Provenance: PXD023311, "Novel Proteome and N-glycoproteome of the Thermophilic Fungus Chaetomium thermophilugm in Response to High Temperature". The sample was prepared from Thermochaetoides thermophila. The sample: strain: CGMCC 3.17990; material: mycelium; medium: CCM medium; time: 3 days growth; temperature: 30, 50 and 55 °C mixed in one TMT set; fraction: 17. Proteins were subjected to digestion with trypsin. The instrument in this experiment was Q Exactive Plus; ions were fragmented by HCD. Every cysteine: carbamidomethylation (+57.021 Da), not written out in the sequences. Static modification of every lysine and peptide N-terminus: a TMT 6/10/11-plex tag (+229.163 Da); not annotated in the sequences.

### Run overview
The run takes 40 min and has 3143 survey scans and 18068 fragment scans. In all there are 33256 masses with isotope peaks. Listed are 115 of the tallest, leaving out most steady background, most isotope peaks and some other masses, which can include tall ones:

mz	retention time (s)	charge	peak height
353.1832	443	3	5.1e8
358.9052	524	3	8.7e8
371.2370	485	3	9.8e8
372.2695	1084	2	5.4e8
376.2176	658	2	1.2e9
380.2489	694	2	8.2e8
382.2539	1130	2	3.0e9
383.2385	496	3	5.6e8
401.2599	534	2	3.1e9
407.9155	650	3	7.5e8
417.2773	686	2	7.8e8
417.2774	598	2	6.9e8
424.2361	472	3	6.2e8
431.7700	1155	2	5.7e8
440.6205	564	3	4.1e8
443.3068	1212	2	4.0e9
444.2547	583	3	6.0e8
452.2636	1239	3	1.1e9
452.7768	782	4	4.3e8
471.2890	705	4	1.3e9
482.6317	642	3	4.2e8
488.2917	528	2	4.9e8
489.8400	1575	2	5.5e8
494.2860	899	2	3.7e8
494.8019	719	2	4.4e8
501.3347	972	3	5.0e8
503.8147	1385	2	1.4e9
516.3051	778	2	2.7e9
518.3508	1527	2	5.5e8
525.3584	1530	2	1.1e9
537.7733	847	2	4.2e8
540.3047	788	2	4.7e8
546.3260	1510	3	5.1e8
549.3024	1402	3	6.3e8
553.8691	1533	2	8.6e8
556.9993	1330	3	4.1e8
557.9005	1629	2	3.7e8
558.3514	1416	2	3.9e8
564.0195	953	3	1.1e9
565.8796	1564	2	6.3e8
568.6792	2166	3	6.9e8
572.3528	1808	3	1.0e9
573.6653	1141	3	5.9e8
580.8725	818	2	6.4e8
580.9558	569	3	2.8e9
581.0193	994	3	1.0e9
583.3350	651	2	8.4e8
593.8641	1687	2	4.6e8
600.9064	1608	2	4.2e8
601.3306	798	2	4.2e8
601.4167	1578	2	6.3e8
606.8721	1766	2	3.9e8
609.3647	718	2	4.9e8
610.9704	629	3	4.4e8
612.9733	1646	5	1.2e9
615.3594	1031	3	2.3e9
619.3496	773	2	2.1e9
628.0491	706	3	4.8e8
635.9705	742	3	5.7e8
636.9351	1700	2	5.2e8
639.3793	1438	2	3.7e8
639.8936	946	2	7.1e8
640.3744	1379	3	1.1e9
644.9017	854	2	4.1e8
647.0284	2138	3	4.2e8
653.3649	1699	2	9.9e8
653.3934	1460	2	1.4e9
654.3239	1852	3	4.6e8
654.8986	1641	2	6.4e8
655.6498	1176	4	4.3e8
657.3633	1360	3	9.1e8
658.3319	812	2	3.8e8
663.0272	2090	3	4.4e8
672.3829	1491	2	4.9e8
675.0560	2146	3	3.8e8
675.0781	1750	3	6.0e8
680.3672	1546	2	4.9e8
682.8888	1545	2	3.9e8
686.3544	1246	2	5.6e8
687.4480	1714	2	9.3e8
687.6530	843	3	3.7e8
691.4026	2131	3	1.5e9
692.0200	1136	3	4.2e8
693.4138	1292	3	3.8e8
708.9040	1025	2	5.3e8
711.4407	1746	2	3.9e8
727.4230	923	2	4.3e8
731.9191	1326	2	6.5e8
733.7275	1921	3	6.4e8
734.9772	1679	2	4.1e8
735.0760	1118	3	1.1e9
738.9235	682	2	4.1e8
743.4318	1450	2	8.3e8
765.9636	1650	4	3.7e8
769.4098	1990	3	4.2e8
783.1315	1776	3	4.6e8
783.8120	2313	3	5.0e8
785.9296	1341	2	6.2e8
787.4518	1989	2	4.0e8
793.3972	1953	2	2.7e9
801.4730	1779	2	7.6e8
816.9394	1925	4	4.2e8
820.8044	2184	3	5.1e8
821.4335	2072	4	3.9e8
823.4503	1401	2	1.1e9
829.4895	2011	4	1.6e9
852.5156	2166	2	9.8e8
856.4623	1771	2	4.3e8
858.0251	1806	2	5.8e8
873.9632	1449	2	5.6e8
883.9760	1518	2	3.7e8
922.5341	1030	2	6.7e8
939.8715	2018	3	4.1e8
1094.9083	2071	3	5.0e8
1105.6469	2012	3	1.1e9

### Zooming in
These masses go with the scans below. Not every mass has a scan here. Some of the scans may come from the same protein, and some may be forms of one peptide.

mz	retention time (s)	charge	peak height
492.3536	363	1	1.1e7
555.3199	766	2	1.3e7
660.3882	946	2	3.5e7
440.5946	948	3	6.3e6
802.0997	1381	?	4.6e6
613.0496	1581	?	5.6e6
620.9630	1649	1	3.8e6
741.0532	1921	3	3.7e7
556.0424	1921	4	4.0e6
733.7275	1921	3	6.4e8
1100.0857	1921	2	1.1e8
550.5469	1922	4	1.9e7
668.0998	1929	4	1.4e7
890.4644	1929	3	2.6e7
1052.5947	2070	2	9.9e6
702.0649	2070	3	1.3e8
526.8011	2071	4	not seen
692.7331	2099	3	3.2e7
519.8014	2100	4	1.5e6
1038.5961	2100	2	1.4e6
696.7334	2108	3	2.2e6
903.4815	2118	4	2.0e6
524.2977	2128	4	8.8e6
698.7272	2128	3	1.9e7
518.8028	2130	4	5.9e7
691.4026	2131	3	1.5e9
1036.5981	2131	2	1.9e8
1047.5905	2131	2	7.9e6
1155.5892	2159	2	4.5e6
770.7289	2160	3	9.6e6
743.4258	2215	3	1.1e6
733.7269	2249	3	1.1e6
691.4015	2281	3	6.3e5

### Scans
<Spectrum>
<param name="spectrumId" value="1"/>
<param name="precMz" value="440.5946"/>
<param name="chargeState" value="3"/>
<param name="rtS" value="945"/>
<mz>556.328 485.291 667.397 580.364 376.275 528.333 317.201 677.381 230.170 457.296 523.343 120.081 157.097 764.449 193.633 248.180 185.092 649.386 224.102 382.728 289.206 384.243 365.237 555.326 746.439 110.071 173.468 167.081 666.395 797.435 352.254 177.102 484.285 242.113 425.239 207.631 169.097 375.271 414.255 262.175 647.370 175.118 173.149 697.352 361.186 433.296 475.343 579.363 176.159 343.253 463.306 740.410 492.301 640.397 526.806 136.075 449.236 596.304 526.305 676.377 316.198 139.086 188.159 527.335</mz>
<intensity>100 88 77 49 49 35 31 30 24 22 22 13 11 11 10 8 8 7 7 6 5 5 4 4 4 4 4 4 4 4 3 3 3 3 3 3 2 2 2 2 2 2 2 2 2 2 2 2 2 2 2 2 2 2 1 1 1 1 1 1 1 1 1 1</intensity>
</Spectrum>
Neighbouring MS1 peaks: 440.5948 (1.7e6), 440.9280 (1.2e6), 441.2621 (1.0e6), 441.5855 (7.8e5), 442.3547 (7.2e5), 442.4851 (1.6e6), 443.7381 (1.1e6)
Marked peaks: 376.28 = y1, 523.34 = y2, 262.18 = y2++, 580.36 = y3, 667.40 = y4, 764.45 = y5, 382.73 = y5++, 317.20 = b1, 414.26 = b2, 485.29 = b3, 556.33 = b4, 740.41 = b6, 797.44 = b7, 649.39 = y4-H2O, 746.44 = y5-H2O, 289.21 = a1, 457.30 = a3, 528.33 = a4, 157.10 = int. PS-CO, 167.08 = int. PS-H2O, 169.10 = int. PA, 185.09 = int. PS, 224.10 = int. PSG-H2O, 242.11 = int. PSG, 120.08 = imm(F), 230.17 = whole tag
Rank 1: SPAAPSGFK, 0.99
From: Threonine synthase (CTHT_0002020, G0RZ80, Chaetomium thermophilum)

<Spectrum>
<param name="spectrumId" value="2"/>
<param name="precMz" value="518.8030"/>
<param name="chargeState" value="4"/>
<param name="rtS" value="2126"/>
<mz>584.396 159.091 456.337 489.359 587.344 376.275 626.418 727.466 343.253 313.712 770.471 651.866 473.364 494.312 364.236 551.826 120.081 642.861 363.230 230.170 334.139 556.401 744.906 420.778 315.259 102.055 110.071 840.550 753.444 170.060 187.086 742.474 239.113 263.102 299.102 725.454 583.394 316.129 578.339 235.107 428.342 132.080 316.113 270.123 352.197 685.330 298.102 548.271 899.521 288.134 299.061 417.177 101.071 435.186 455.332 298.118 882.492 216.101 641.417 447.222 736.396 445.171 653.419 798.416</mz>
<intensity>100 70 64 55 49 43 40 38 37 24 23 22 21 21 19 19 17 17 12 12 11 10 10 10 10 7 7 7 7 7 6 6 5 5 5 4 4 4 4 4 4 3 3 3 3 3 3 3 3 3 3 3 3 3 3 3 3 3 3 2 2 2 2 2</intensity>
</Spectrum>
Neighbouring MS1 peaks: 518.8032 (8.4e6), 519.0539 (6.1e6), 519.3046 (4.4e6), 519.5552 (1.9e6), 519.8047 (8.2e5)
Marked peaks: 376.28 = y1, 489.36 = y2, 626.42 = y3, 313.71 = y3++, 727.47 = y4, 364.24 = y4++, 840.55 = y5, 420.78 = y5++, 494.31 = y6++, 551.83 = y7++, 587.34 = y8++, 651.87 = y9++, 744.91 = y10++, 343.25 = b1, 456.34 = b2, 584.40 = b3, 770.47 = b4, 899.52 = b5, 578.34 = y8-H2O++, 642.86 = y9-H2O++, 736.40 = y10-NH3++, 753.44 = b4-NH3, 882.49 = b5-NH3, 315.26 = a1, 428.34 = a2, 556.40 = a3, 235.11 = int. DF-CO, 239.11 = int. TH, 263.10 = int. DF, 288.13 = int. WE-CO, 298.10 = int. EAD-H2O, 298.12 = int. WE-H2O, 316.11 = int. EAD, 316.13 = int. WE, 334.14 = int. ADF, 352.20 = int. LTH, 447.22 = int. ADFL, 101.07 = imm(Q), 102.06 = imm(E), 110.07 = imm(H), 120.08 = imm(F), 159.09 = imm(W), 230.17 = whole tag
Rank 1: ILQWEADFLTHLK, 0.99
From: ATP synthase subunit alpha (CTHT_0073120, G0SHR7, Chaetomium thermophilum)

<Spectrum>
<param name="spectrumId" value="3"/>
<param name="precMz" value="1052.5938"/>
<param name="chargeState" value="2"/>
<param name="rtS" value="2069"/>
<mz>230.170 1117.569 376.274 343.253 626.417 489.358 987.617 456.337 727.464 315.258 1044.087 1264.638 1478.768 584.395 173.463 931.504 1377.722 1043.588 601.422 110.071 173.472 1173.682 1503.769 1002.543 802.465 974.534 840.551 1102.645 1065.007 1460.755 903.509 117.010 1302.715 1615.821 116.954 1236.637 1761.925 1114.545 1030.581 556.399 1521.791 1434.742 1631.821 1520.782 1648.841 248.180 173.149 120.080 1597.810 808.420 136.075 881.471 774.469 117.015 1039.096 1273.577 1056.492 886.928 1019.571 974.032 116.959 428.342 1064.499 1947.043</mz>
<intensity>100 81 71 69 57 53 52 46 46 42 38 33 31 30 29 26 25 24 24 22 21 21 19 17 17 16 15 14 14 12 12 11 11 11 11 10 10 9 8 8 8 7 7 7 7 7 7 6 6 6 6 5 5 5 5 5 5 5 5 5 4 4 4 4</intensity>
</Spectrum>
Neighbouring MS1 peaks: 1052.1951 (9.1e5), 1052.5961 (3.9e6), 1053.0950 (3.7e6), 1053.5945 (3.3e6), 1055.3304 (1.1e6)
Relative to scan 2, the neutral mass is about 31.99 Da heavier. Recurring here: that scan's b1, b2, b3, y1, y2, y3, y4 and y5. Moved by the same mass: that scan's b4 to 802.47, b5 to 931.50.
Marked peaks: 376.27 = y1, 489.36 = y2, 626.42 = y3, 727.46 = y4, 840.55 = y5, 987.62 = y6, 1102.65 = y7, 1173.68 = y8, 1302.72 = y9, 1520.78 = y10, 1648.84 = y11, 1761.93 = y12, 881.47 = y12++, 343.25 = b1, 456.34 = b2, 584.40 = b3, 802.47 = b4, 931.50 = b5, 1002.54 = b6, 1117.57 = b7, 1264.64 = b8, 1377.72 = b9, 1478.77 = b10, 1615.82 = b11, 808.42 = b11++, 1503.77 = y10-NH3, 1631.82 = y11-NH3, 1460.76 = b10-H2O, 1597.81 = b11-H2O, 315.26 = a1, 428.34 = a2, 556.40 = a3, 774.47 = a4, 903.51 = a5, 1236.64 = a8, 1043.59 = prec-H2O++, 1044.09 = prec-NH3++, 110.07 = imm(H), 120.08 = imm(F), 230.17 = whole tag, 1521.79 = y10 isotope
Rank 1: ILQW[+31.9898]EADFLTHLK, 0.90
From: ATP synthase subunit alpha (CTHT_0073120, G0SHR7, Chaetomium thermophilum)

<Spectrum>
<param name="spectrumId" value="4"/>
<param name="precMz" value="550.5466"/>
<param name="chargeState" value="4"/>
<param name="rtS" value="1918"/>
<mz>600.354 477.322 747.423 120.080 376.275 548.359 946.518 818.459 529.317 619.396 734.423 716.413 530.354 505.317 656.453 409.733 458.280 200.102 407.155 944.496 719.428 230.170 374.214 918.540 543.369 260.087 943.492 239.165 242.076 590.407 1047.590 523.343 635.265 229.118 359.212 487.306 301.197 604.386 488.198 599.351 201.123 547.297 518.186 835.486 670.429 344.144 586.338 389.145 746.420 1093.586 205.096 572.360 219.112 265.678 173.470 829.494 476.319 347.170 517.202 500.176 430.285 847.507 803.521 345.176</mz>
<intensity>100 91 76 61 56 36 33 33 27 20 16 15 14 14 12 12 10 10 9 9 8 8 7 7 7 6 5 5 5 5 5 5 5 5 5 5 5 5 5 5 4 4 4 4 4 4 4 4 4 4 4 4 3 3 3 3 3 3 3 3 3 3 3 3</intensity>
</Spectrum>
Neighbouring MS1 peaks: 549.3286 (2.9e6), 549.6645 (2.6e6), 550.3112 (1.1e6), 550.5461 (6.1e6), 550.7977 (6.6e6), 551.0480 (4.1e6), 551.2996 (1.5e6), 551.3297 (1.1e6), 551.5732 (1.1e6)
Marked peaks: 376.28 = y1, 477.32 = y2, 239.17 = y2++, 548.36 = y3, 619.40 = y4, 734.42 = y5, 847.51 = y6, 359.21 = b1, 458.28 = b2, 529.32 = b3, 600.35 = b4, 747.42 = b5, 818.46 = b6, 946.52 = b7, 1093.59 = b8, 530.35 = y3-H2O, 265.68 = y3-H2O++, 301.20 = y4-H2O++, 716.41 = y5-H2O, 829.49 = y6-H2O, 430.29 = a2, 572.36 = a4, 719.43 = a5, 200.10 = int. AQ, 201.12 = int. DL-CO, 205.10 = int. FG, 219.11 = int. AF, 229.12 = int. DL, 242.08 = int. GSD-H2O, 260.09 = int. GSD, 344.14 = int. DLD, 347.17 = int. FAQ, 407.16 = int. FGSD, 120.08 = imm(F), 230.17 = whole tag
Rank 1: EVAAFAQFGSDLDAATK, 0.99
From: ATP synthase subunit alpha (CTHT_0073120, G0SHR7, Chaetomium thermophilum)

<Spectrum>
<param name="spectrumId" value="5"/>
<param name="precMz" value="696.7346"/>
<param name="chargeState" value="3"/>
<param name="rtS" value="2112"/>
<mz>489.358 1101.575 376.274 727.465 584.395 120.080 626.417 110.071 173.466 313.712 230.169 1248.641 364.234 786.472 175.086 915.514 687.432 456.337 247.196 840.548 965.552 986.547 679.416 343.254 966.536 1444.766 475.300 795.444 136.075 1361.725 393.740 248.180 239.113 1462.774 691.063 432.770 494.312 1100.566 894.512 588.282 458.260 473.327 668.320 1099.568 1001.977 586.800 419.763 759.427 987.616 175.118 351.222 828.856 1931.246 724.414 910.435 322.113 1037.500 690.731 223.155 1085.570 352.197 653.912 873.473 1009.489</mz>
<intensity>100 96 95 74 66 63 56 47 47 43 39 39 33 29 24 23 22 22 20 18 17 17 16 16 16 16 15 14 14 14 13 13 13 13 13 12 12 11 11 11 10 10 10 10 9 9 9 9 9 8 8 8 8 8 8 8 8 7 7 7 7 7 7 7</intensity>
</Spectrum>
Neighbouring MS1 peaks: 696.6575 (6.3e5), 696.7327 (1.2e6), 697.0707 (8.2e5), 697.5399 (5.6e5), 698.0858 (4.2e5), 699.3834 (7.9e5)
Against scan 2, this peptide measures about 16.00 Da heavier. Shared peaks include that scan's y1, y2, y3, y3++, y4, y4++, y5 and y6++. Shifted by that mass: scan 2's b4 to 786.47, b5 to 915.51.
Marked peaks: 376.27 = y1, 489.36 = y2, 626.42 = y3, 313.71 = y3++, 727.47 = y4, 364.23 = y4++, 840.55 = y5, 987.62 = y6, 494.31 = y6++, 873.47 = y12++, 343.25 = b1, 456.34 = b2, 584.40 = b3, 786.47 = b4, 915.51 = b5, 986.55 = b6, 1101.58 = b7, 1248.64 = b8, 1361.73 = b9, 1462.77 = b10, 1444.77 = b10-H2O, 690.73 = prec-H2O+++, 691.06 = prec-NH3+++, 239.11 = int. TH, 352.20 = int. LTH, 110.07 = imm(H), 120.08 = imm(F), 230.17 = whole tag
Rank 1: ILQW[+15.9949]EADFLTHLK, 0.90
From: ATP synthase subunit alpha (CTHT_0073120, G0SHR7, Chaetomium thermophilum)

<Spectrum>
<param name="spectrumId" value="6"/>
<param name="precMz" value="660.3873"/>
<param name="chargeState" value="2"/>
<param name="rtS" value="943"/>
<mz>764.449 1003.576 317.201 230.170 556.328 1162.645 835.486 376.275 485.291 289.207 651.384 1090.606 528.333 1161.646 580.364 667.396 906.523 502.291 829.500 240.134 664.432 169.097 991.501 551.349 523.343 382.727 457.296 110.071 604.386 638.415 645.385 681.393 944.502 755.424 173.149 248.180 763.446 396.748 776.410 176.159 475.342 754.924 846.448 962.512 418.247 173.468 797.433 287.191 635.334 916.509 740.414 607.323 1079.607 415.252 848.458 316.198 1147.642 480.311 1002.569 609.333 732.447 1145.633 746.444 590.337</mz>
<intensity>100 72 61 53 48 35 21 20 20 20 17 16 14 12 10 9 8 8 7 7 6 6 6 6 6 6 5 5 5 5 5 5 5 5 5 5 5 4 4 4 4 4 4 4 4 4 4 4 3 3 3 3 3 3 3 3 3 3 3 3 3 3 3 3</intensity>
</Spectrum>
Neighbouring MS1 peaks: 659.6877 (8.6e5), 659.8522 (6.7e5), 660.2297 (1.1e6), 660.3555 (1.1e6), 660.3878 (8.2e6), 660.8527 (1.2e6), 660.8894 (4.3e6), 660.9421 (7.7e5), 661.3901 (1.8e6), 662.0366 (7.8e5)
Same neutral mass as scan 1, in a different charge state and at about the same time. The peaks in common include scan 1's b6, b7, y1, y2, y3, y4, y5 and y5++.
Marked peaks: 376.28 = y1, 523.34 = y2, 580.36 = y3, 667.40 = y4, 764.45 = y5, 382.73 = y5++, 835.49 = y6, 418.25 = y6++, 906.52 = y7, 1003.58 = y8, 502.29 = y8++, 317.20 = b1, 485.29 = b3, 556.33 = b4, 740.41 = b6, 797.43 = b7, 944.50 = b8, 746.44 = y5-H2O, 289.21 = a1, 457.30 = a3, 528.33 = a4, 916.51 = a8, 651.38 = prec-H2O++, 169.10 = int. PA, 240.13 = int. PAA, 230.17 = whole tag
Rank 1: SPAAPSGFK, 0.99
From: Threonine synthase (CTHT_0002020, G0RZ80, Chaetomium thermophilum)

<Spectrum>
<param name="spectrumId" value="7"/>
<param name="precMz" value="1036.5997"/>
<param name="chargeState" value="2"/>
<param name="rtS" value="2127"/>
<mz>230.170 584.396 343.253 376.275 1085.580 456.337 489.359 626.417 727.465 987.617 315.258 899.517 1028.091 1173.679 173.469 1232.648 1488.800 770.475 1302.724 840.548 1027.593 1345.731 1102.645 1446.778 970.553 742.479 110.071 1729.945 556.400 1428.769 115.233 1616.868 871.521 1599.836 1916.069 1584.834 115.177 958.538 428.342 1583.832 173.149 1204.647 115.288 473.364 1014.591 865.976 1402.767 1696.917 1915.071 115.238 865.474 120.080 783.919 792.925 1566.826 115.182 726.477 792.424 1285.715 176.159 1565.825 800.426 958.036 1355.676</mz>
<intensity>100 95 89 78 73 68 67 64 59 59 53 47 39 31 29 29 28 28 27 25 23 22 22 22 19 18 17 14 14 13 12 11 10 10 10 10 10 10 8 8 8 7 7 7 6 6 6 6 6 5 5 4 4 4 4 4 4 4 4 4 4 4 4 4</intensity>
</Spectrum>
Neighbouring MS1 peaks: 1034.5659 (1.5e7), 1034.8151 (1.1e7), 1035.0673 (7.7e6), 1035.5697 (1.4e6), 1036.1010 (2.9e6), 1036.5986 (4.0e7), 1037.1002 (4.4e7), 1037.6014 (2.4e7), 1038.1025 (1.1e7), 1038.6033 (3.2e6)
The same neutral mass as scan 2, at another charge and at about the same time. Shared peaks include that scan's b3, b4, b5, y1, y2, y3, y4 and y5.
Marked peaks: 376.28 = y1, 489.36 = y2, 626.42 = y3, 727.47 = y4, 840.55 = y5, 987.62 = y6, 1102.65 = y7, 1173.68 = y8, 1302.72 = y9, 1488.80 = y10, 1616.87 = y11, 1729.95 = y12, 865.47 = y12++, 343.25 = b1, 456.34 = b2, 584.40 = b3, 770.48 = b4, 899.52 = b5, 970.55 = b6, 1085.58 = b7, 1232.65 = b8, 1345.73 = b9, 1446.78 = b10, 1583.83 = b11, 792.42 = b11++, 1696.92 = b12, 1599.84 = y11-NH3, 800.43 = y11-NH3++, 1428.77 = b10-H2O, 1565.83 = b11-H2O, 315.26 = a1, 428.34 = a2, 556.40 = a3, 742.48 = a4, 871.52 = a5, 1204.65 = a8, 1027.59 = prec-H2O++, 1028.09 = prec-NH3++, 110.07 = imm(H), 120.08 = imm(F), 230.17 = whole tag, 792.93 = b11++ isotope, 865.98 = y12++ isotope, 1566.83 = b11-H2O isotope, 1584.83 = b11 isotope
Rank 1: ILQWEADFLTHLK, 0.99
From: ATP synthase subunit alpha (CTHT_0073120, G0SHR7, Chaetomium thermophilum)

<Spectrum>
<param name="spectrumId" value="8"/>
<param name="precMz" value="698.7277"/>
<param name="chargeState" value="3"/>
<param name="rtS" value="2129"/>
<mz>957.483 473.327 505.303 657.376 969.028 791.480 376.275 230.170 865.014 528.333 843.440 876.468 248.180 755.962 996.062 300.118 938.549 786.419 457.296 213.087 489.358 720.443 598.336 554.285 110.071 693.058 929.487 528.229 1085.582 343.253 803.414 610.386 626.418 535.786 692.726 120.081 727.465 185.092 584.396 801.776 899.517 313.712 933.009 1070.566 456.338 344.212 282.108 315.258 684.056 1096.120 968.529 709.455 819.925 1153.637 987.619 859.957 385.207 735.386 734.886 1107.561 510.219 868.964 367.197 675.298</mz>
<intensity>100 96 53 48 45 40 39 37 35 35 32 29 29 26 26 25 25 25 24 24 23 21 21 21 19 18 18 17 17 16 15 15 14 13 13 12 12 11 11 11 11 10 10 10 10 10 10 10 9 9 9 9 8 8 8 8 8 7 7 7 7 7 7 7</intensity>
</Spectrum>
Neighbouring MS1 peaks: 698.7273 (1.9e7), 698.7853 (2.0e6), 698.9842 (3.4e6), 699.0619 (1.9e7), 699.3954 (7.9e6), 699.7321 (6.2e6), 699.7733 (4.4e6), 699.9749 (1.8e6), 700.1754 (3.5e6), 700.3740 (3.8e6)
Relative to scan 7, this peptide measures about 21.98 Da heavier. Recurring here: that scan's b2, b3, b5, y1, y2, y3, y4 and y6. Shifted by that mass, divided by the ion's charge: that scan's b7 to 1107.56, b11++ to 803.41, y12++ to 876.47.
Marked peaks: 376.28 = y1, 489.36 = y2, 626.42 = y3, 313.71 = y3++, 727.47 = y4, 987.62 = y6, 598.34 = y8++, 819.93 = y11++, 876.47 = y12++, 343.25 = b1, 456.34 = b2, 584.40 = b3, 899.52 = b5, 1107.56 = b7, 803.41 = b11++, 859.96 = b12++, 709.46 = y4-H2O, 315.26 = a1, 692.73 = prec-H2O+++, 693.06 = prec-NH3+++, 110.07 = imm(H), 120.08 = imm(F), 230.17 = whole tag
Rank 1: ILQWEADFLTHLK and a sodium ion in place of a proton (+21.982 Da), position not fixed by the fragments, 0.90
From: ATP synthase subunit alpha (CTHT_0073120, G0SHR7, Chaetomium thermophilum)

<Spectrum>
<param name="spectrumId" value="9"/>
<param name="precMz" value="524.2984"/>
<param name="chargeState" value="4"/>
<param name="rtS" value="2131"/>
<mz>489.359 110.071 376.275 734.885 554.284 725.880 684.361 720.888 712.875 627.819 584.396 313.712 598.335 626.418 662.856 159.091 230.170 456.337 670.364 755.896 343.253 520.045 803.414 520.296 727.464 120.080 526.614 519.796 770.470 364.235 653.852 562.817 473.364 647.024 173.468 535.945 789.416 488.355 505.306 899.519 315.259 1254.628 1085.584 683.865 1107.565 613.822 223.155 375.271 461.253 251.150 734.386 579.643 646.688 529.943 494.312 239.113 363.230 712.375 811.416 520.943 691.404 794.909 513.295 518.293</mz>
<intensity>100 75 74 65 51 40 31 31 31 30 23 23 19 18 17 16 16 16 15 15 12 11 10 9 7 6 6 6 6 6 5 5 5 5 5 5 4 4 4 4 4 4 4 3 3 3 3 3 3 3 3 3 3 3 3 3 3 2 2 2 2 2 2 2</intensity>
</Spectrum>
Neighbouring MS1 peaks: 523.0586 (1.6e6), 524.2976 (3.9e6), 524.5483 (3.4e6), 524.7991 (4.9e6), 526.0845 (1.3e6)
The same neutral mass as scan 8, in a different charge state and at about the same time. Recurring here: that scan's b7, b11++, y1, y2, y3, y3++, y4 and y8++.
Marked peaks: 376.28 = y1, 489.36 = y2, 626.42 = y3, 313.71 = y3++, 727.46 = y4, 364.24 = y4++, 494.31 = y6++, 562.82 = y7++, 598.34 = y8++, 662.86 = y9++, 755.90 = y10++, 343.25 = b1, 456.34 = b2, 584.40 = b3, 770.47 = b4, 899.52 = b5, 1107.57 = b7, 1254.63 = b8, 803.41 = b11++, 653.85 = y9-H2O++, 811.42 = y11-NH3++, 315.26 = a1, 519.80 = prec-H2O++++, 520.05 = prec-NH3++++, 223.16 = int. HL-CO, 239.11 = int. TH, 251.15 = int. HL, 110.07 = imm(H), 120.08 = imm(F), 159.09 = imm(W), 230.17 = whole tag, 520.30 = prec-NH3++++ isotope
Rank 1: ILQWEADFLTHLK with a sodium ion in place of a proton (+21.982 Da) (unlocalised), 0.90
From: ATP synthase subunit alpha (CTHT_0073120, G0SHR7, Chaetomium thermophilum)

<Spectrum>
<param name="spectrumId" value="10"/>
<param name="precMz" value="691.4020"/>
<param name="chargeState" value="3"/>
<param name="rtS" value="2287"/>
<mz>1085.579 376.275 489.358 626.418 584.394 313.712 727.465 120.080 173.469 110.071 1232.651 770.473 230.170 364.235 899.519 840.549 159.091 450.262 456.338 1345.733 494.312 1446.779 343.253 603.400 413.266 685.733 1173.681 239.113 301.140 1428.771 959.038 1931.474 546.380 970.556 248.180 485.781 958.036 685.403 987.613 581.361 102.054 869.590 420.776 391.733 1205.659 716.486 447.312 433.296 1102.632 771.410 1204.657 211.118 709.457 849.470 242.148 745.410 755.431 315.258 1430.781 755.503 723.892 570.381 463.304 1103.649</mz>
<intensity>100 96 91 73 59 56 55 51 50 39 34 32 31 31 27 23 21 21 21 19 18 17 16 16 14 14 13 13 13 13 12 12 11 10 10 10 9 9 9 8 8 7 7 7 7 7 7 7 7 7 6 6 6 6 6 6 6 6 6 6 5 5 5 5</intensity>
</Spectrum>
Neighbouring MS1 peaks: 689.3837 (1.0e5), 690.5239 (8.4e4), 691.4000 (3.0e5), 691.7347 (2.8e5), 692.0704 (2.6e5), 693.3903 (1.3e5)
Same neutral mass as scan 7, in a different charge state, but 3 min later. Recurring here: scan 7's y1, y2, y3, y4, y5, y6, y7 and y8.
Marked peaks: 376.28 = y1, 489.36 = y2, 626.42 = y3, 313.71 = y3++, 727.47 = y4, 364.24 = y4++, 840.55 = y5, 420.78 = y5++, 987.61 = y6, 494.31 = y6++, 1102.63 = y7, 1173.68 = y8, 343.25 = b1, 456.34 = b2, 584.39 = b3, 770.47 = b4, 899.52 = b5, 970.56 = b6, 1085.58 = b7, 1232.65 = b8, 1345.73 = b9, 1446.78 = b10, 709.46 = y4-H2O, 1428.77 = b10-H2O, 315.26 = a1, 1204.66 = a8, 685.40 = prec-H2O+++, 211.12 = int. TH-CO, 239.11 = int. TH, 242.15 = int. LQ, 102.05 = imm(E), 110.07 = imm(H), 120.08 = imm(F), 159.09 = imm(W), 230.17 = whole tag, 685.73 = prec-H2O+++ isotope, 1205.66 = a8 isotope
Rank 1: ILQWEADFLTHLK, 0.99
From: ATP synthase subunit alpha (CTHT_0073120, G0SHR7, Chaetomium thermophilum)

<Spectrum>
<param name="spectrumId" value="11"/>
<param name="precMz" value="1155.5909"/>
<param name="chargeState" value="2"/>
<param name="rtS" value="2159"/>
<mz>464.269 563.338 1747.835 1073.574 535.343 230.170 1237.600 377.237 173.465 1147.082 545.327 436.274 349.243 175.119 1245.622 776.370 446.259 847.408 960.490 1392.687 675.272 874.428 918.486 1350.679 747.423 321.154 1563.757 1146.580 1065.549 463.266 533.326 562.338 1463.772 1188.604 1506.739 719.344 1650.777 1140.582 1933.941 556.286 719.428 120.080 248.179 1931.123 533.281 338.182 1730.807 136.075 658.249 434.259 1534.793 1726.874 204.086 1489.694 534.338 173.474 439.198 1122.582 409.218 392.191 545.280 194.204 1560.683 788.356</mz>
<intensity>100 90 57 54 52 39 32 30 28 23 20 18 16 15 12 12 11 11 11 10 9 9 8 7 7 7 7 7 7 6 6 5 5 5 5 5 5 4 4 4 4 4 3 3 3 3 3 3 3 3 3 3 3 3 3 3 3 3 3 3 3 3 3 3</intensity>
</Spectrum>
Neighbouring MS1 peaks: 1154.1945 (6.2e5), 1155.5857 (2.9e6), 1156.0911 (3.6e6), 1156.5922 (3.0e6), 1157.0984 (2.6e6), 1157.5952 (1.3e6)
Marked peaks: 175.12 = y1, 338.18 = y2, 409.22 = y3, 556.29 = y4, 719.34 = y5, 776.37 = y6, 847.41 = y7, 960.49 = y8, 1073.57 = y9, 1188.60 = y10, 1245.62 = y11, 1392.69 = y12, 1506.74 = y13, 1563.76 = y14, 1650.78 = y15, 1747.84 = y16, 874.43 = y16++, 1933.94 = y18, 377.24 = b1, 464.27 = b2, 563.34 = b3, 747.42 = b5, 918.49 = b7, 1065.55 = b8, 1122.58 = b9, 1237.60 = b10, 1350.68 = b11, 1463.77 = b12, 1534.79 = b13, 321.15 = y2-NH3, 392.19 = y3-NH3, 1489.69 = y13-NH3, 1730.81 = y16-NH3, 446.26 = b2-H2O, 545.33 = b3-H2O, 349.24 = a1, 436.27 = a2, 535.34 = a3, 719.43 = a5, 1146.58 = prec-H2O++, 1147.08 = prec-NH3++, 439.20 = int. AGYF, 120.08 = imm(F), 136.08 = imm(Y), 230.17 = whole tag
Rank 1: FSVPSGNFGDILAGYFAYR, 0.99
From: Threonine synthase (CTHT_0002020, G0RZ80, Chaetomium thermophilum)

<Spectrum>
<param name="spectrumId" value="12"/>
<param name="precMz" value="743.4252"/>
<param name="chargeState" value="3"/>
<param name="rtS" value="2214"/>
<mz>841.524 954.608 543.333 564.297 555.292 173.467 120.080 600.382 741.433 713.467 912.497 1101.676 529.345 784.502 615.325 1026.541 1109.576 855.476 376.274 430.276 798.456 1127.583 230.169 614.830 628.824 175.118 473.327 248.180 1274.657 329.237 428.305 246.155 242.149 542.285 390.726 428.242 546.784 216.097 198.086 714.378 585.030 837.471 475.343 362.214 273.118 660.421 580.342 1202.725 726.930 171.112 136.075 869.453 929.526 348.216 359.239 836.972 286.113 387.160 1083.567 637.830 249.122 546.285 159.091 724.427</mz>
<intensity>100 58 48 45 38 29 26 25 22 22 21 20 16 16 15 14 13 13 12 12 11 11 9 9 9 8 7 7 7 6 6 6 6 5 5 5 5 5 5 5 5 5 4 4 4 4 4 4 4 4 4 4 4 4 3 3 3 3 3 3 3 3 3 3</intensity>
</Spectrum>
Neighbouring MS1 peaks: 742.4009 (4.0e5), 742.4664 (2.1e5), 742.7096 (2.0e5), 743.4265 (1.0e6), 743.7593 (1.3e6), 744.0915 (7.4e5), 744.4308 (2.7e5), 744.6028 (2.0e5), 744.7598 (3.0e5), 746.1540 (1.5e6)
Marked peaks: 175.12 = y1, 246.16 = y2, 359.24 = y3, 430.28 = y4, 529.35 = y5, 600.38 = y6, 713.47 = y7, 784.50 = y8, 841.52 = y9, 954.61 = y10, 1101.68 = y11, 1202.73 = y12, 329.24 = b1, 428.31 = b2, 543.33 = b3, 741.43 = b5, 798.46 = b6, 855.48 = b7, 912.50 = b8, 1026.54 = b9, 1127.58 = b10, 1274.66 = b11, 837.47 = b7-H2O, 1109.58 = b10-H2O, 171.11 = int. LG, 198.09 = int. NT-H2O, 216.10 = int. NT, 242.15 = int. LGA, 249.12 = int. TF, 273.12 = int. GNT, 286.11 = int. GGGN, 120.08 = imm(F), 230.17 = whole tag
Rank 1: VVDPTGGGNTFLGALAVALAR, 0.99
From: Structural stability of L-A double-stranded RNA-containing protein (CTHT_0034120, G0S644, Chaetomium thermophilum)

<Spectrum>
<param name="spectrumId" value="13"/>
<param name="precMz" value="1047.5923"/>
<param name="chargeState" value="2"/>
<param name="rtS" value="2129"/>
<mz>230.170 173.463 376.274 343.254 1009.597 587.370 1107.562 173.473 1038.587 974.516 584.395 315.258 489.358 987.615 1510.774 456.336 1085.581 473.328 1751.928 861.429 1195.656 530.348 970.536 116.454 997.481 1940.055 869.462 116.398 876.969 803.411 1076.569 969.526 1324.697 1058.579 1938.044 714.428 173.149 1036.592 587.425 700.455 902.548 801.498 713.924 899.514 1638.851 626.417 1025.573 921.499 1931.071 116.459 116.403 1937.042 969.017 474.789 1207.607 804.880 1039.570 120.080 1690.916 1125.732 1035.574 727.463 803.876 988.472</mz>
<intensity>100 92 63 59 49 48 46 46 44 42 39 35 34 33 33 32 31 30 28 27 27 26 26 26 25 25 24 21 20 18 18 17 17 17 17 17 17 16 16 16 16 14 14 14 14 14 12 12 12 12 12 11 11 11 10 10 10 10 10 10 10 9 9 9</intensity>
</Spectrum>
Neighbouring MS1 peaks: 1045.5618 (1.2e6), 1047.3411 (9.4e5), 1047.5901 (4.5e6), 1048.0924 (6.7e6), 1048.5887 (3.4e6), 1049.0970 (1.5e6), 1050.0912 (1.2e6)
The same neutral mass as scan 9, in a different charge state and at about the same time. The peaks in common include that scan's b3, b5, b7, b11++, y1, y2, y3 and y4.
Marked peaks: 376.27 = y1, 489.36 = y2, 626.42 = y3, 727.46 = y4, 987.62 = y6, 1195.66 = y8, 1324.70 = y9, 1510.77 = y10, 1638.85 = y11, 1751.93 = y12, 343.25 = b1, 456.34 = b2, 584.40 = b3, 899.51 = b5, 1107.56 = b7, 803.41 = b11++, 315.26 = a1, 1038.59 = prec-H2O++, 120.08 = imm(F), 230.17 = whole tag
Rank 1: ILQWEADFLTHLK, carrying a sodium ion in place of a proton (+21.982 Da) at an undetermined site, 0.90
From: ATP synthase subunit alpha (CTHT_0073120, G0SHR7, Chaetomium thermophilum)

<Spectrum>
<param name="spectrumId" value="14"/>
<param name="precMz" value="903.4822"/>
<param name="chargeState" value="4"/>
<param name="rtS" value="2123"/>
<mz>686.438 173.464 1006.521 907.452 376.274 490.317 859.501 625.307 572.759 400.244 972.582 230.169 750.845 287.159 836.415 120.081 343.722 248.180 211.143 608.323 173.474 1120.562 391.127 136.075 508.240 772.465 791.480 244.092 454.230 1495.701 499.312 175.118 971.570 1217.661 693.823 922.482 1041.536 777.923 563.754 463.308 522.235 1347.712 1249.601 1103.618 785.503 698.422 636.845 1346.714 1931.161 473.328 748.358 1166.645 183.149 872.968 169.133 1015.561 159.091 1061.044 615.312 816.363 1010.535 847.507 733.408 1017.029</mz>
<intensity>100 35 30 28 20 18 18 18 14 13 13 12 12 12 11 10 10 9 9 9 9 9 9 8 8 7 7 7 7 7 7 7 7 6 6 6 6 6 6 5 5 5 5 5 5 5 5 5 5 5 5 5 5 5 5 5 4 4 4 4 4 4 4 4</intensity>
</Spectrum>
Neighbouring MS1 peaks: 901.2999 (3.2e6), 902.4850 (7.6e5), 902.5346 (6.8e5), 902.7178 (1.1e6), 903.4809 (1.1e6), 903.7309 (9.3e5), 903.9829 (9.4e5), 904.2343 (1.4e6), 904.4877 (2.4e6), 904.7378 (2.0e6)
Marked peaks: 376.27 = y1, 490.32 = y2, 686.44 = y4, 343.72 = y4++, 785.50 = y5, 971.57 = y7, 608.32 = b3, 836.42 = b5, 907.45 = b6, 1006.52 = b7, 1120.56 = b8, 1249.60 = b9, 1495.70 = b11, 183.15 = int. PL-CO, 211.14 = int. PL, 244.09 = int. NE, 391.13 = int. NEM[+15.9949], 120.08 = imm(F), 136.08 = imm(Y), 230.17 = whole tag
Rank 1: QYSPMAVNEM[+15.9949]VPLIFAGVNGYLDAVPVNK, 0.90
From: ATP synthase subunit alpha (CTHT_0073120, G0SHR7, Chaetomium thermophilum)

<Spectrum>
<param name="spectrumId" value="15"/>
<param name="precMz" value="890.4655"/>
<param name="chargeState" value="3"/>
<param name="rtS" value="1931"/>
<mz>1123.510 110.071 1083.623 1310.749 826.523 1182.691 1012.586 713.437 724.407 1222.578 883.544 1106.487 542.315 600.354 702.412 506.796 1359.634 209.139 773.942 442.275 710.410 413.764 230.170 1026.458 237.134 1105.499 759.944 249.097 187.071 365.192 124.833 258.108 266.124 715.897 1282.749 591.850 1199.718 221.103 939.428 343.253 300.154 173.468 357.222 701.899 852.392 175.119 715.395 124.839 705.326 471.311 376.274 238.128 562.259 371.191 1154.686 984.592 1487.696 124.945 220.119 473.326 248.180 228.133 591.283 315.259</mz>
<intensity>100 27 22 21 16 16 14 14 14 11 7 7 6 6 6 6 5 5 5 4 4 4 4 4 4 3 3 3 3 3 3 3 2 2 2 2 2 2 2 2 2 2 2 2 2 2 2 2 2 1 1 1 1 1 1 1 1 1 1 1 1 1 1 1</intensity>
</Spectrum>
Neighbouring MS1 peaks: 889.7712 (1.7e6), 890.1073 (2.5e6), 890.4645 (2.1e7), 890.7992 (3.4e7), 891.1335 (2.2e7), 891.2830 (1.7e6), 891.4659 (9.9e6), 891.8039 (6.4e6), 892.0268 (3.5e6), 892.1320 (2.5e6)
Marked peaks: 175.12 = y1, 591.28 = y5, 705.33 = y6, 852.39 = y7, 939.43 = y8, 1026.46 = y9, 1123.51 = y10, 562.26 = y10++, 1222.58 = y11, 1359.63 = y12, 1487.70 = y13, 343.25 = b1, 471.31 = b2, 600.35 = b3, 713.44 = b4, 826.52 = b5, 883.54 = b6, 1012.59 = b7, 1083.62 = b8, 1182.69 = b9, 1310.75 = b10, 724.41 = b11++, 773.94 = b12++, 1105.50 = y10-H2O, 1106.49 = y10-NH3, 715.40 = b11-H2O++, 715.90 = b11-NH3++, 315.26 = a1, 984.59 = a7, 1282.75 = a10, 187.07 = int. GE, 209.14 = int. HV-CO, 228.13 = int. VQ, 237.13 = int. HV, 238.13 = int. QH-CO, 258.11 = int. QE, 266.12 = int. QH, 300.15 = int. IGE, 365.19 = int. VQH, 371.19 = int. QEI, 110.07 = imm(H), 230.17 = whole tag
Rank 1: IQEIIGEAVQHVPSSFNSQSNR, 0.99
From: Putative nitroreductase family protein (CTHT_0068060, G0SGZ0, Chaetomium thermophilum)

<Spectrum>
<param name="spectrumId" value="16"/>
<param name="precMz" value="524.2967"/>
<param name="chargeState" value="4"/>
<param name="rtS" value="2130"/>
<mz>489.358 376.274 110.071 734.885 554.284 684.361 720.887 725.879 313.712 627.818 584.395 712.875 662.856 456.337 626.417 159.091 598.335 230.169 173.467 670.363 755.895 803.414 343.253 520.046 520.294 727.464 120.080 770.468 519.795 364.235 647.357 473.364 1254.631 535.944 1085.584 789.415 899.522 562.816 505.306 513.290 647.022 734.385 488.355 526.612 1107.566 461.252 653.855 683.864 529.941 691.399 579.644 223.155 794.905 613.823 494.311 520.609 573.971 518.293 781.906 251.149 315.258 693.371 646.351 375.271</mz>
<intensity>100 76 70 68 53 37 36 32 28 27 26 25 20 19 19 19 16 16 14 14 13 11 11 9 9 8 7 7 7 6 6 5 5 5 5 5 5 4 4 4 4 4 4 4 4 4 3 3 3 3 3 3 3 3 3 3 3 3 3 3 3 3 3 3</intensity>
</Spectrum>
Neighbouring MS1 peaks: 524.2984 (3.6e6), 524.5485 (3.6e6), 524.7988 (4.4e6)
Same neutral mass as scan 8, at another charge and at about the same time. Recurring here: scan 8's b7, b11++, y1, y2, y3, y3++, y4 and y8++.
Marked peaks: 376.27 = y1, 489.36 = y2, 626.42 = y3, 313.71 = y3++, 727.46 = y4, 364.24 = y4++, 494.31 = y6++, 562.82 = y7++, 598.34 = y8++, 662.86 = y9++, 755.90 = y10++, 343.25 = b1, 456.34 = b2, 584.40 = b3, 770.47 = b4, 899.52 = b5, 1107.57 = b7, 1254.63 = b8, 803.41 = b11++, 653.86 = y9-H2O++, 794.91 = b11-NH3++, 315.26 = a1, 519.80 = prec-H2O++++, 520.05 = prec-NH3++++, 223.16 = int. HL-CO, 251.15 = int. HL, 110.07 = imm(H), 120.08 = imm(F), 159.09 = imm(W), 230.17 = whole tag, 520.29 = prec-NH3++++ isotope
Rank 1: ILQWEADFLTHLK + a sodium ion in place of a proton (+21.982 Da) (site open), 0.90
From: ATP synthase subunit alpha (CTHT_0073120, G0SHR7, Chaetomium thermophilum)

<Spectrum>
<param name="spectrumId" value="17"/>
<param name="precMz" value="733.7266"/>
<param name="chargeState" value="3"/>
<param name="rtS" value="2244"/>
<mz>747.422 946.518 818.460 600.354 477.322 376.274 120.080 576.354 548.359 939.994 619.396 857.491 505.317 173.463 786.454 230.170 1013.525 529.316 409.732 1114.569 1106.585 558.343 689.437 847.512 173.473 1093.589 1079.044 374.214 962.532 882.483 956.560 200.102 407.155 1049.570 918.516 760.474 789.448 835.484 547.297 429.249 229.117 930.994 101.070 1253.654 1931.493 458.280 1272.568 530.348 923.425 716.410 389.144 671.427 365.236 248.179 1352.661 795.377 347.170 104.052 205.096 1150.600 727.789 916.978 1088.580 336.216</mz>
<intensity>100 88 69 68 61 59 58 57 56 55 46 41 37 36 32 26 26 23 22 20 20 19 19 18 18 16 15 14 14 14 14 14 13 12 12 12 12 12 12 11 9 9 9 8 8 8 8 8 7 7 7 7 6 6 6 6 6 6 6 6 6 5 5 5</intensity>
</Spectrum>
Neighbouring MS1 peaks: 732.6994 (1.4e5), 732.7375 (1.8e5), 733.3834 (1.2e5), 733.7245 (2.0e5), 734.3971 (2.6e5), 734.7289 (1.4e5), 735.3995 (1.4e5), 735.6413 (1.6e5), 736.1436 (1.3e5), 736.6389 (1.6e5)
The same neutral mass as scan 4, in a different charge state, but 5 min later. Recurring here: that scan's b6, b7, b8, y1, y2, y3, y4 and y6.
Marked peaks: 376.27 = y1, 477.32 = y2, 548.36 = y3, 619.40 = y4, 847.51 = y6, 962.53 = y7, 1049.57 = y8, 1106.59 = y9, 1253.65 = y10, 458.28 = b2, 529.32 = b3, 600.35 = b4, 747.42 = b5, 818.46 = b6, 946.52 = b7, 1093.59 = b8, 1150.60 = b9, 1352.66 = b11, 530.35 = y3-H2O, 716.41 = y5-H2O, 1088.58 = y9-H2O, 918.52 = a7, 200.10 = int. AQ, 205.10 = int. FG, 229.12 = int. DL, 347.17 = int. FAQ, 407.16 = int. FGSD, 101.07 = imm(Q), 120.08 = imm(F), 230.17 = whole tag
Rank 1: EVAAFAQFGSDLDAATK, 0.99
From: ATP synthase subunit alpha (CTHT_0073120, G0SHR7, Chaetomium thermophilum)

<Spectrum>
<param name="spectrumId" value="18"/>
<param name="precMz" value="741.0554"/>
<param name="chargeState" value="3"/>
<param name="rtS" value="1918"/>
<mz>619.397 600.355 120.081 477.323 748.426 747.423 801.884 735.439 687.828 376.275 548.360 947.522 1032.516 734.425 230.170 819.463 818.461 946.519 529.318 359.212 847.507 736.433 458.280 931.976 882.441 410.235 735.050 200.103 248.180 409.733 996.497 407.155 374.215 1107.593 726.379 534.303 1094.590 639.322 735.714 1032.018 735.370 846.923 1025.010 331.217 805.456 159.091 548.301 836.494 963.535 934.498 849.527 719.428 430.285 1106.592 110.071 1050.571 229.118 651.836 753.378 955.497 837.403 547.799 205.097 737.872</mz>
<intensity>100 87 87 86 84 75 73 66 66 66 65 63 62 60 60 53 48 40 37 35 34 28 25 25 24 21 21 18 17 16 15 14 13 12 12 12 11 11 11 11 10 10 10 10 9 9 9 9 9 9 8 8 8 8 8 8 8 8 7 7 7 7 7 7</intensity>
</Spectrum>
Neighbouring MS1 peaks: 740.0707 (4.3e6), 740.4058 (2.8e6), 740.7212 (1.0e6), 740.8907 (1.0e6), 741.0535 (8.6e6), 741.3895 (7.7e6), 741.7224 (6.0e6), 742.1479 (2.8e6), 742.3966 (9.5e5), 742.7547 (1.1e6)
Compared with scan 17, this peptide measures about 21.99 Da heavier. The peaks in common include scan 17's b5, b6, b7, y1, y2, y3, y4 and y6.
Marked peaks: 376.28 = y1, 477.32 = y2, 548.36 = y3, 619.40 = y4, 734.43 = y5, 847.51 = y6, 737.87 = y12++, 846.92 = y14++, 882.44 = y15++, 931.98 = y16++, 359.21 = b1, 458.28 = b2, 529.32 = b3, 600.36 = b4, 747.42 = b5, 818.46 = b6, 946.52 = b7, 331.22 = a1, 430.29 = a2, 719.43 = a5, 735.05 = prec-H2O+++, 200.10 = int. AQ, 205.10 = int. FG, 229.12 = int. LD, 120.08 = imm(F), 230.17 = whole tag
Rank 1: EVAAFAQFGSDLDAATK + a sodium ion in place of a proton (+21.982 Da) (site open), 0.90
From: ATP synthase subunit alpha (CTHT_0073120, G0SHR7, Chaetomium thermophilum)

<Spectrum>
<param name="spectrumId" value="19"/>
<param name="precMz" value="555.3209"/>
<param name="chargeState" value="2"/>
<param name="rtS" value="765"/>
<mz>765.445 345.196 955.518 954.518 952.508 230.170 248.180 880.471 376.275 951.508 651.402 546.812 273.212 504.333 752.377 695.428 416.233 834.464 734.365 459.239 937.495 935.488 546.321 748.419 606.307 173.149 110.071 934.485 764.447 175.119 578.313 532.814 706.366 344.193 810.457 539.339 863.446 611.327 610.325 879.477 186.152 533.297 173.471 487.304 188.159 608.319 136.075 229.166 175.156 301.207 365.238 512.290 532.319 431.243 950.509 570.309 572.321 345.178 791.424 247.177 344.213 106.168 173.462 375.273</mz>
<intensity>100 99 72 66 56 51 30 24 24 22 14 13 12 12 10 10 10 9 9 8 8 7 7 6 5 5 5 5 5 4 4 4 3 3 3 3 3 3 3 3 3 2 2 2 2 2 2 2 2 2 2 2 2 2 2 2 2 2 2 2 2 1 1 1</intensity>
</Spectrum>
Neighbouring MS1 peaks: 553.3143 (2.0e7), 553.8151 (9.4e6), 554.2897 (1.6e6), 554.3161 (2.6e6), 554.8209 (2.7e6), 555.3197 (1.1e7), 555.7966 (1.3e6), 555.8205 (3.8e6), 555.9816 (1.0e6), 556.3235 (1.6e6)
Marked peaks: 376.28 = y1, 765.45 = y6, 345.20 = b1, 416.23 = b2, 734.37 = b6, 748.42 = y6-NH3, 706.37 = a6, 546.81 = prec-NH3++, 230.17 = whole tag
Rank 1: DAGFGGK, 0.60
From: Phosphoribosylformylglycinamidine synthase (CTHT_0031290, G0S4K1, Chaetomium thermophilum), if the peptide is right

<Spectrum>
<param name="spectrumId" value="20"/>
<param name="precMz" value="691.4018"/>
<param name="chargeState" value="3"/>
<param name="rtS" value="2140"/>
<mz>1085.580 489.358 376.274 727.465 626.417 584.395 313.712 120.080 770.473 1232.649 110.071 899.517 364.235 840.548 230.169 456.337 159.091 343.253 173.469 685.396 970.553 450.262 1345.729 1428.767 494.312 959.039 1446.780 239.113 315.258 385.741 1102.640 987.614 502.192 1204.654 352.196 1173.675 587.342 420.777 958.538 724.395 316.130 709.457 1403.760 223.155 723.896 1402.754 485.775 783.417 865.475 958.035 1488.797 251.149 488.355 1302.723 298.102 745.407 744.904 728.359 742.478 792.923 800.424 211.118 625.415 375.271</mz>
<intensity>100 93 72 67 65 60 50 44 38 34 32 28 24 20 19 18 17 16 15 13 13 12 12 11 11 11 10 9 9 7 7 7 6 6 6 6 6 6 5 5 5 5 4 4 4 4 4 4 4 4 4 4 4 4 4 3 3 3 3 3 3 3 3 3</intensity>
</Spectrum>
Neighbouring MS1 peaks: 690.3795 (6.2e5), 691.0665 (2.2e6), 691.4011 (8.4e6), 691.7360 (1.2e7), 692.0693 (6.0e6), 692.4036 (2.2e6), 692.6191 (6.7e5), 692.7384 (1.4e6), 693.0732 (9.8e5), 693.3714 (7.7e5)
The same precursor as scan 10, but 2 min earlier. The peaks in common include scan 10's y4, y4++, y5, y5++, y6, y6++, y7 and y8.
Marked peaks: 376.27 = y1, 489.36 = y2, 626.42 = y3, 313.71 = y3++, 727.47 = y4, 364.24 = y4++, 840.55 = y5, 420.78 = y5++, 987.61 = y6, 494.31 = y6++, 1102.64 = y7, 1173.68 = y8, 587.34 = y8++, 1302.72 = y9, 1488.80 = y10, 744.90 = y10++, 865.48 = y12++, 343.25 = b1, 456.34 = b2, 584.40 = b3, 770.47 = b4, 899.52 = b5, 970.55 = b6, 1085.58 = b7, 1232.65 = b8, 1345.73 = b9, 1446.78 = b10, 709.46 = y4-H2O, 800.42 = y11-NH3++, 1428.77 = b10-H2O, 783.42 = b11-H2O++, 315.26 = a1, 742.48 = a4, 1204.65 = a8, 685.40 = prec-H2O+++, 211.12 = int. TH-CO, 223.16 = int. HL-CO, 239.11 = int. TH, 251.15 = int. HL, 316.13 = int. WE, 352.20 = int. LTH, 502.19 = int. WEAD, 110.07 = imm(H), 120.08 = imm(F), 159.09 = imm(W), 230.17 = whole tag, 745.41 = y10++ isotope
Rank 1: ILQWEADFLTHLK, 0.99
From: ATP synthase subunit alpha (CTHT_0073120, G0SHR7, Chaetomium thermophilum)

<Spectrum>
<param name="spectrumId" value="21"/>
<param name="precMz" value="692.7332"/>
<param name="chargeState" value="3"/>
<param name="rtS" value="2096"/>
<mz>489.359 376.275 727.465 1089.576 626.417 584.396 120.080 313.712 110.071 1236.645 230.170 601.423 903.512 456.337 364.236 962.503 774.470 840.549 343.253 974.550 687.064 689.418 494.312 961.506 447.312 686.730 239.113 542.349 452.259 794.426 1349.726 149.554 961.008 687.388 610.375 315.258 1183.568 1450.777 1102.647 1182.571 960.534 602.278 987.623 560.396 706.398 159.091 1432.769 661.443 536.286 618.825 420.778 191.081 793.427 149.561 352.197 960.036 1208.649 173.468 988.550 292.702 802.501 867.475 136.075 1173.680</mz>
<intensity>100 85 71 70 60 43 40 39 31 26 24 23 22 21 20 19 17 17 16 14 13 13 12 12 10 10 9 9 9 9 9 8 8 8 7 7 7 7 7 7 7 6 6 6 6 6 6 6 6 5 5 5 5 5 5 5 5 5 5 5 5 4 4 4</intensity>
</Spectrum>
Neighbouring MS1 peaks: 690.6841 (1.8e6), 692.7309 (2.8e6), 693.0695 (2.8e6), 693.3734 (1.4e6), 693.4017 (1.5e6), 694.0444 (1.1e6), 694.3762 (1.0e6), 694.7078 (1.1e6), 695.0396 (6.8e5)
Against scan 7, the neutral mass is about 3.99 Da heavier. Shared peaks include that scan's y1, y2, y3, y4, y5, y6, y7 and y8. Shifted by that mass: that scan's b4 to 774.47, b5 to 903.51, b6 to 974.55, b7 to 1089.58, b8 to 1236.65.
Marked peaks: 376.28 = y1, 489.36 = y2, 626.42 = y3, 313.71 = y3++, 727.47 = y4, 364.24 = y4++, 840.55 = y5, 420.78 = y5++, 987.62 = y6, 494.31 = y6++, 1102.65 = y7, 1173.68 = y8, 867.48 = y12++, 343.25 = b1, 456.34 = b2, 584.40 = b3, 774.47 = b4, 903.51 = b5, 974.55 = b6, 1089.58 = b7, 1236.65 = b8, 1349.73 = b9, 1450.78 = b10, 794.43 = b11++, 1432.77 = b10-H2O, 315.26 = a1, 1208.65 = a8, 686.73 = prec-H2O+++, 687.06 = prec-NH3+++, 239.11 = int. TH, 352.20 = int. LTH, 110.07 = imm(H), 120.08 = imm(F), 159.09 = imm(W), 230.17 = whole tag
Rank 1: ILQW[+3.9949]EADFLTHLK, 0.90
From: ATP synthase subunit alpha (CTHT_0073120, G0SHR7, Chaetomium thermophilum)

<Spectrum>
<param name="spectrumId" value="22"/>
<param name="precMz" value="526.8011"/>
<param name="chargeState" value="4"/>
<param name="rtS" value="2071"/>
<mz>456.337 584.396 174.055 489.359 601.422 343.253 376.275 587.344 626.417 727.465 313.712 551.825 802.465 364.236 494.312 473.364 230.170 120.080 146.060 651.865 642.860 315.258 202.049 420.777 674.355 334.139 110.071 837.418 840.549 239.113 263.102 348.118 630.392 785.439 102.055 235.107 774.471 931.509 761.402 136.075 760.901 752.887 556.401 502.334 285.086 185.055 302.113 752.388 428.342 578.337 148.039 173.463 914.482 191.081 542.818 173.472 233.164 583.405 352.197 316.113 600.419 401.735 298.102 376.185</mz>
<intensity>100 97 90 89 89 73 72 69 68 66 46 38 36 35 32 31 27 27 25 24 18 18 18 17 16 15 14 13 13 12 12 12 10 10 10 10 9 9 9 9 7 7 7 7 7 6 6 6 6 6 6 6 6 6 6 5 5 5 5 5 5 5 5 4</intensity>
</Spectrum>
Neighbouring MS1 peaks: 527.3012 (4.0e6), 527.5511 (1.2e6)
Same neutral mass as scan 3, in a different charge state and at about the same time. Recurring here: scan 3's b3, b4, b5, y1, y2, y3, y4 and y5.
Marked peaks: 376.28 = y1, 489.36 = y2, 626.42 = y3, 313.71 = y3++, 727.47 = y4, 364.24 = y4++, 840.55 = y5, 420.78 = y5++, 494.31 = y6++, 551.83 = y7++, 587.34 = y8++, 651.87 = y9++, 760.90 = y10++, 343.25 = b1, 456.34 = b2, 584.40 = b3, 802.47 = b4, 931.51 = b5, 542.82 = y7-H2O++, 578.34 = y8-H2O++, 642.86 = y9-H2O++, 752.39 = y10-NH3++, 785.44 = b4-NH3, 914.48 = b5-NH3, 315.26 = a1, 428.34 = a2, 556.40 = a3, 774.47 = a4, 235.11 = int. DF-CO, 239.11 = int. TH, 263.10 = int. DF, 298.10 = int. EAD-H2O, 316.11 = int. EAD, 334.14 = int. ADF, 348.12 = int. W[+31.9898]E, 352.20 = int. LTH, 376.19 = int. DFL, 102.06 = imm(E), 110.07 = imm(H), 120.08 = imm(F), 230.17 = whole tag, 752.89 = y10-NH3++ isotope, 761.40 = y10++ isotope
Rank 1: ILQW[+31.9898]EADFLTHLK, 0.90
From: ATP synthase subunit alpha (CTHT_0073120, G0SHR7, Chaetomium thermophilum)

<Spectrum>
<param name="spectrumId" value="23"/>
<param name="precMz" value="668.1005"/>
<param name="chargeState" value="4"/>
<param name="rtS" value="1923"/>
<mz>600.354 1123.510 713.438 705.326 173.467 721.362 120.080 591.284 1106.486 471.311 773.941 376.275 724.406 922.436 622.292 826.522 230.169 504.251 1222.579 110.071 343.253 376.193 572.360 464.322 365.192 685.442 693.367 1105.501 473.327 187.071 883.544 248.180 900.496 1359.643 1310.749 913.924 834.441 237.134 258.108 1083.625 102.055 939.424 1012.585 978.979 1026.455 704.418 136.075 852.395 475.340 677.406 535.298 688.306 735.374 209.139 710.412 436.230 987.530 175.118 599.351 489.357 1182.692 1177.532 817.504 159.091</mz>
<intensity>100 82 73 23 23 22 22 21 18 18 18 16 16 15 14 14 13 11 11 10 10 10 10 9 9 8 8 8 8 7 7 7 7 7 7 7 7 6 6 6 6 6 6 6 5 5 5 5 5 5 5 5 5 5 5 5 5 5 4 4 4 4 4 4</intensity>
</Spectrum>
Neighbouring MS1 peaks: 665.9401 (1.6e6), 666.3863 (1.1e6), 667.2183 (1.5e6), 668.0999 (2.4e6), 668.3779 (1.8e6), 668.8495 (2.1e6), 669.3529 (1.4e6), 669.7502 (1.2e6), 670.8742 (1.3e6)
The same neutral mass as scan 15, in a different charge state and at about the same time. Shared peaks include scan 15's y5, y6, y7, y8, y9, y10, y11 and y12.
Marked peaks: 175.12 = y1, 376.19 = y3, 504.25 = y4, 591.28 = y5, 705.33 = y6, 852.40 = y7, 939.42 = y8, 1026.46 = y9, 1123.51 = y10, 1222.58 = y11, 1359.64 = y12, 922.44 = y17++, 978.98 = y18++, 343.25 = b1, 471.31 = b2, 600.35 = b3, 713.44 = b4, 826.52 = b5, 883.54 = b6, 1012.59 = b7, 1083.63 = b8, 1182.69 = b9, 1310.75 = b10, 724.41 = b11++, 773.94 = b12++, 688.31 = y6-NH3, 1105.50 = y10-H2O, 1106.49 = y10-NH3, 913.92 = y17-NH3++, 900.50 = b15-H2O++, 572.36 = a3, 685.44 = a4, 187.07 = int. GE, 209.14 = int. HV-CO, 237.13 = int. HV, 258.11 = int. QE, 365.19 = int. VQH, 436.23 = int. AVQH, 102.06 = imm(E), 110.07 = imm(H), 120.08 = imm(F), 230.17 = whole tag
Rank 1: IQEIIGEAVQHVPSSFNSQSNR, 0.99
From: Putative nitroreductase family protein (CTHT_0068060, G0SGZ0, Chaetomium thermophilum)

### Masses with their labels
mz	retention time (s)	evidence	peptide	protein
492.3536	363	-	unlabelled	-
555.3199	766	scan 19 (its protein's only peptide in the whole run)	DAGFGGK (uncertain)	Phosphoribosylformylglycinamidine synthase (G0S4K1), if the peptide is right (rests on one peptide)
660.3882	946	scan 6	SPAAPSGFK	Threonine synthase (G0RZ80)
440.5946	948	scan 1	SPAAPSGFK	Threonine synthase (G0RZ80)
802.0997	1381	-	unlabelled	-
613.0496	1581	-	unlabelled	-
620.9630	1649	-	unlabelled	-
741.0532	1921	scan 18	EVAAFAQFGSDLDAATK + a sodium ion in place of a proton (+21.982 Da) (site open)	ATP synthase subunit alpha (G0SHR7)
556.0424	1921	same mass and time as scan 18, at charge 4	EVAAFAQFGSDLDAATK + a sodium ion in place of a proton (+21.982 Da) (site open)	ATP synthase subunit alpha (G0SHR7)
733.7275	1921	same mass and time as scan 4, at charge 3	EVAAFAQFGSDLDAATK	ATP synthase subunit alpha (G0SHR7)
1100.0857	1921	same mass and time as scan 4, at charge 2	EVAAFAQFGSDLDAATK	ATP synthase subunit alpha (G0SHR7)
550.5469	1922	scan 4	EVAAFAQFGSDLDAATK	ATP synthase subunit alpha (G0SHR7)
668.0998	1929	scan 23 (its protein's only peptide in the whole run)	IQEIIGEAVQHVPSSFNSQSNR	Putative nitroreductase family protein (G0SGZ0) (rests on one peptide)
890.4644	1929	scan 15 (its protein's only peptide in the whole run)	IQEIIGEAVQHVPSSFNSQSNR	Putative nitroreductase family protein (G0SGZ0) (rests on one peptide)
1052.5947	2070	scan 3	ILQW[+31.9898]EADFLTHLK	ATP synthase subunit alpha (G0SHR7)
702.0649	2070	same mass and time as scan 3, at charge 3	ILQW[+31.9898]EADFLTHLK	ATP synthase subunit alpha (G0SHR7)
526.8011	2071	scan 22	ILQW[+31.9898]EADFLTHLK	ATP synthase subunit alpha (G0SHR7)
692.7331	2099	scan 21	ILQW[+3.9949]EADFLTHLK	ATP synthase subunit alpha (G0SHR7)
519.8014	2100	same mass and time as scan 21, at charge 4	ILQW[+3.9949]EADFLTHLK	ATP synthase subunit alpha (G0SHR7)
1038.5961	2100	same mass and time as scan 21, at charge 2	ILQW[+3.9949]EADFLTHLK	ATP synthase subunit alpha (G0SHR7)
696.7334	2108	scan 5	ILQW[+15.9949]EADFLTHLK	ATP synthase subunit alpha (G0SHR7)
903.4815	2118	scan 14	QYSPMAVNEM[+15.9949]VPLIFAGVNGYLDAVPVNK	ATP synthase subunit alpha (G0SHR7)
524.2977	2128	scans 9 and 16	ILQWEADFLTHLK + a sodium ion in place of a proton (+21.982 Da) (site open)	ATP synthase subunit alpha (G0SHR7)
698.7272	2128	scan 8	ILQWEADFLTHLK and a sodium ion in place of a proton (+21.982 Da), position not fixed by the fragments	ATP synthase subunit alpha (G0SHR7)
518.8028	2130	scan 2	ILQWEADFLTHLK	ATP synthase subunit alpha (G0SHR7)
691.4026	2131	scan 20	ILQWEADFLTHLK	ATP synthase subunit alpha (G0SHR7)
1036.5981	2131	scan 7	ILQWEADFLTHLK	ATP synthase subunit alpha (G0SHR7)
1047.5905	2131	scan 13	ILQWEADFLTHLK with a sodium ion in place of a proton (+21.982 Da); the site is not settled	ATP synthase subunit alpha (G0SHR7)
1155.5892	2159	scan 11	FSVPSGNFGDILAGYFAYR	Threonine synthase (G0RZ80)
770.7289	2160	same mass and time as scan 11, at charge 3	FSVPSGNFGDILAGYFAYR	Threonine synthase (G0RZ80)
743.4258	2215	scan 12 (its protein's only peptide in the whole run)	VVDPTGGGNTFLGALAVALAR	Structural stability of L-A double-stranded RNA-containing protein (G0S644) (rests on one peptide)
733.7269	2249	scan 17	EVAAFAQFGSDLDAATK	ATP synthase subunit alpha (G0SHR7)
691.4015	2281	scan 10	ILQWEADFLTHLK	ATP synthase subunit alpha (G0SHR7)

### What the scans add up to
- Scans 1, 6 and 11: 2 peptides of Threonine synthase (CTHT_0002020, G0RZ80, Chaetomium thermophilum). These scans cover residues 271-279 and 286-304 of its 541 residues.
- Scans 2, 3, 4, 5, 7, 8, 9, 10, 13, 14, 16, 17, 18, 20, 21 and 22: 3 peptides of ATP synthase subunit alpha (CTHT_0073120, G0SHR7, Chaetomium thermophilum). These scans cover residues 440-456 and 473-514 of its 552 residues.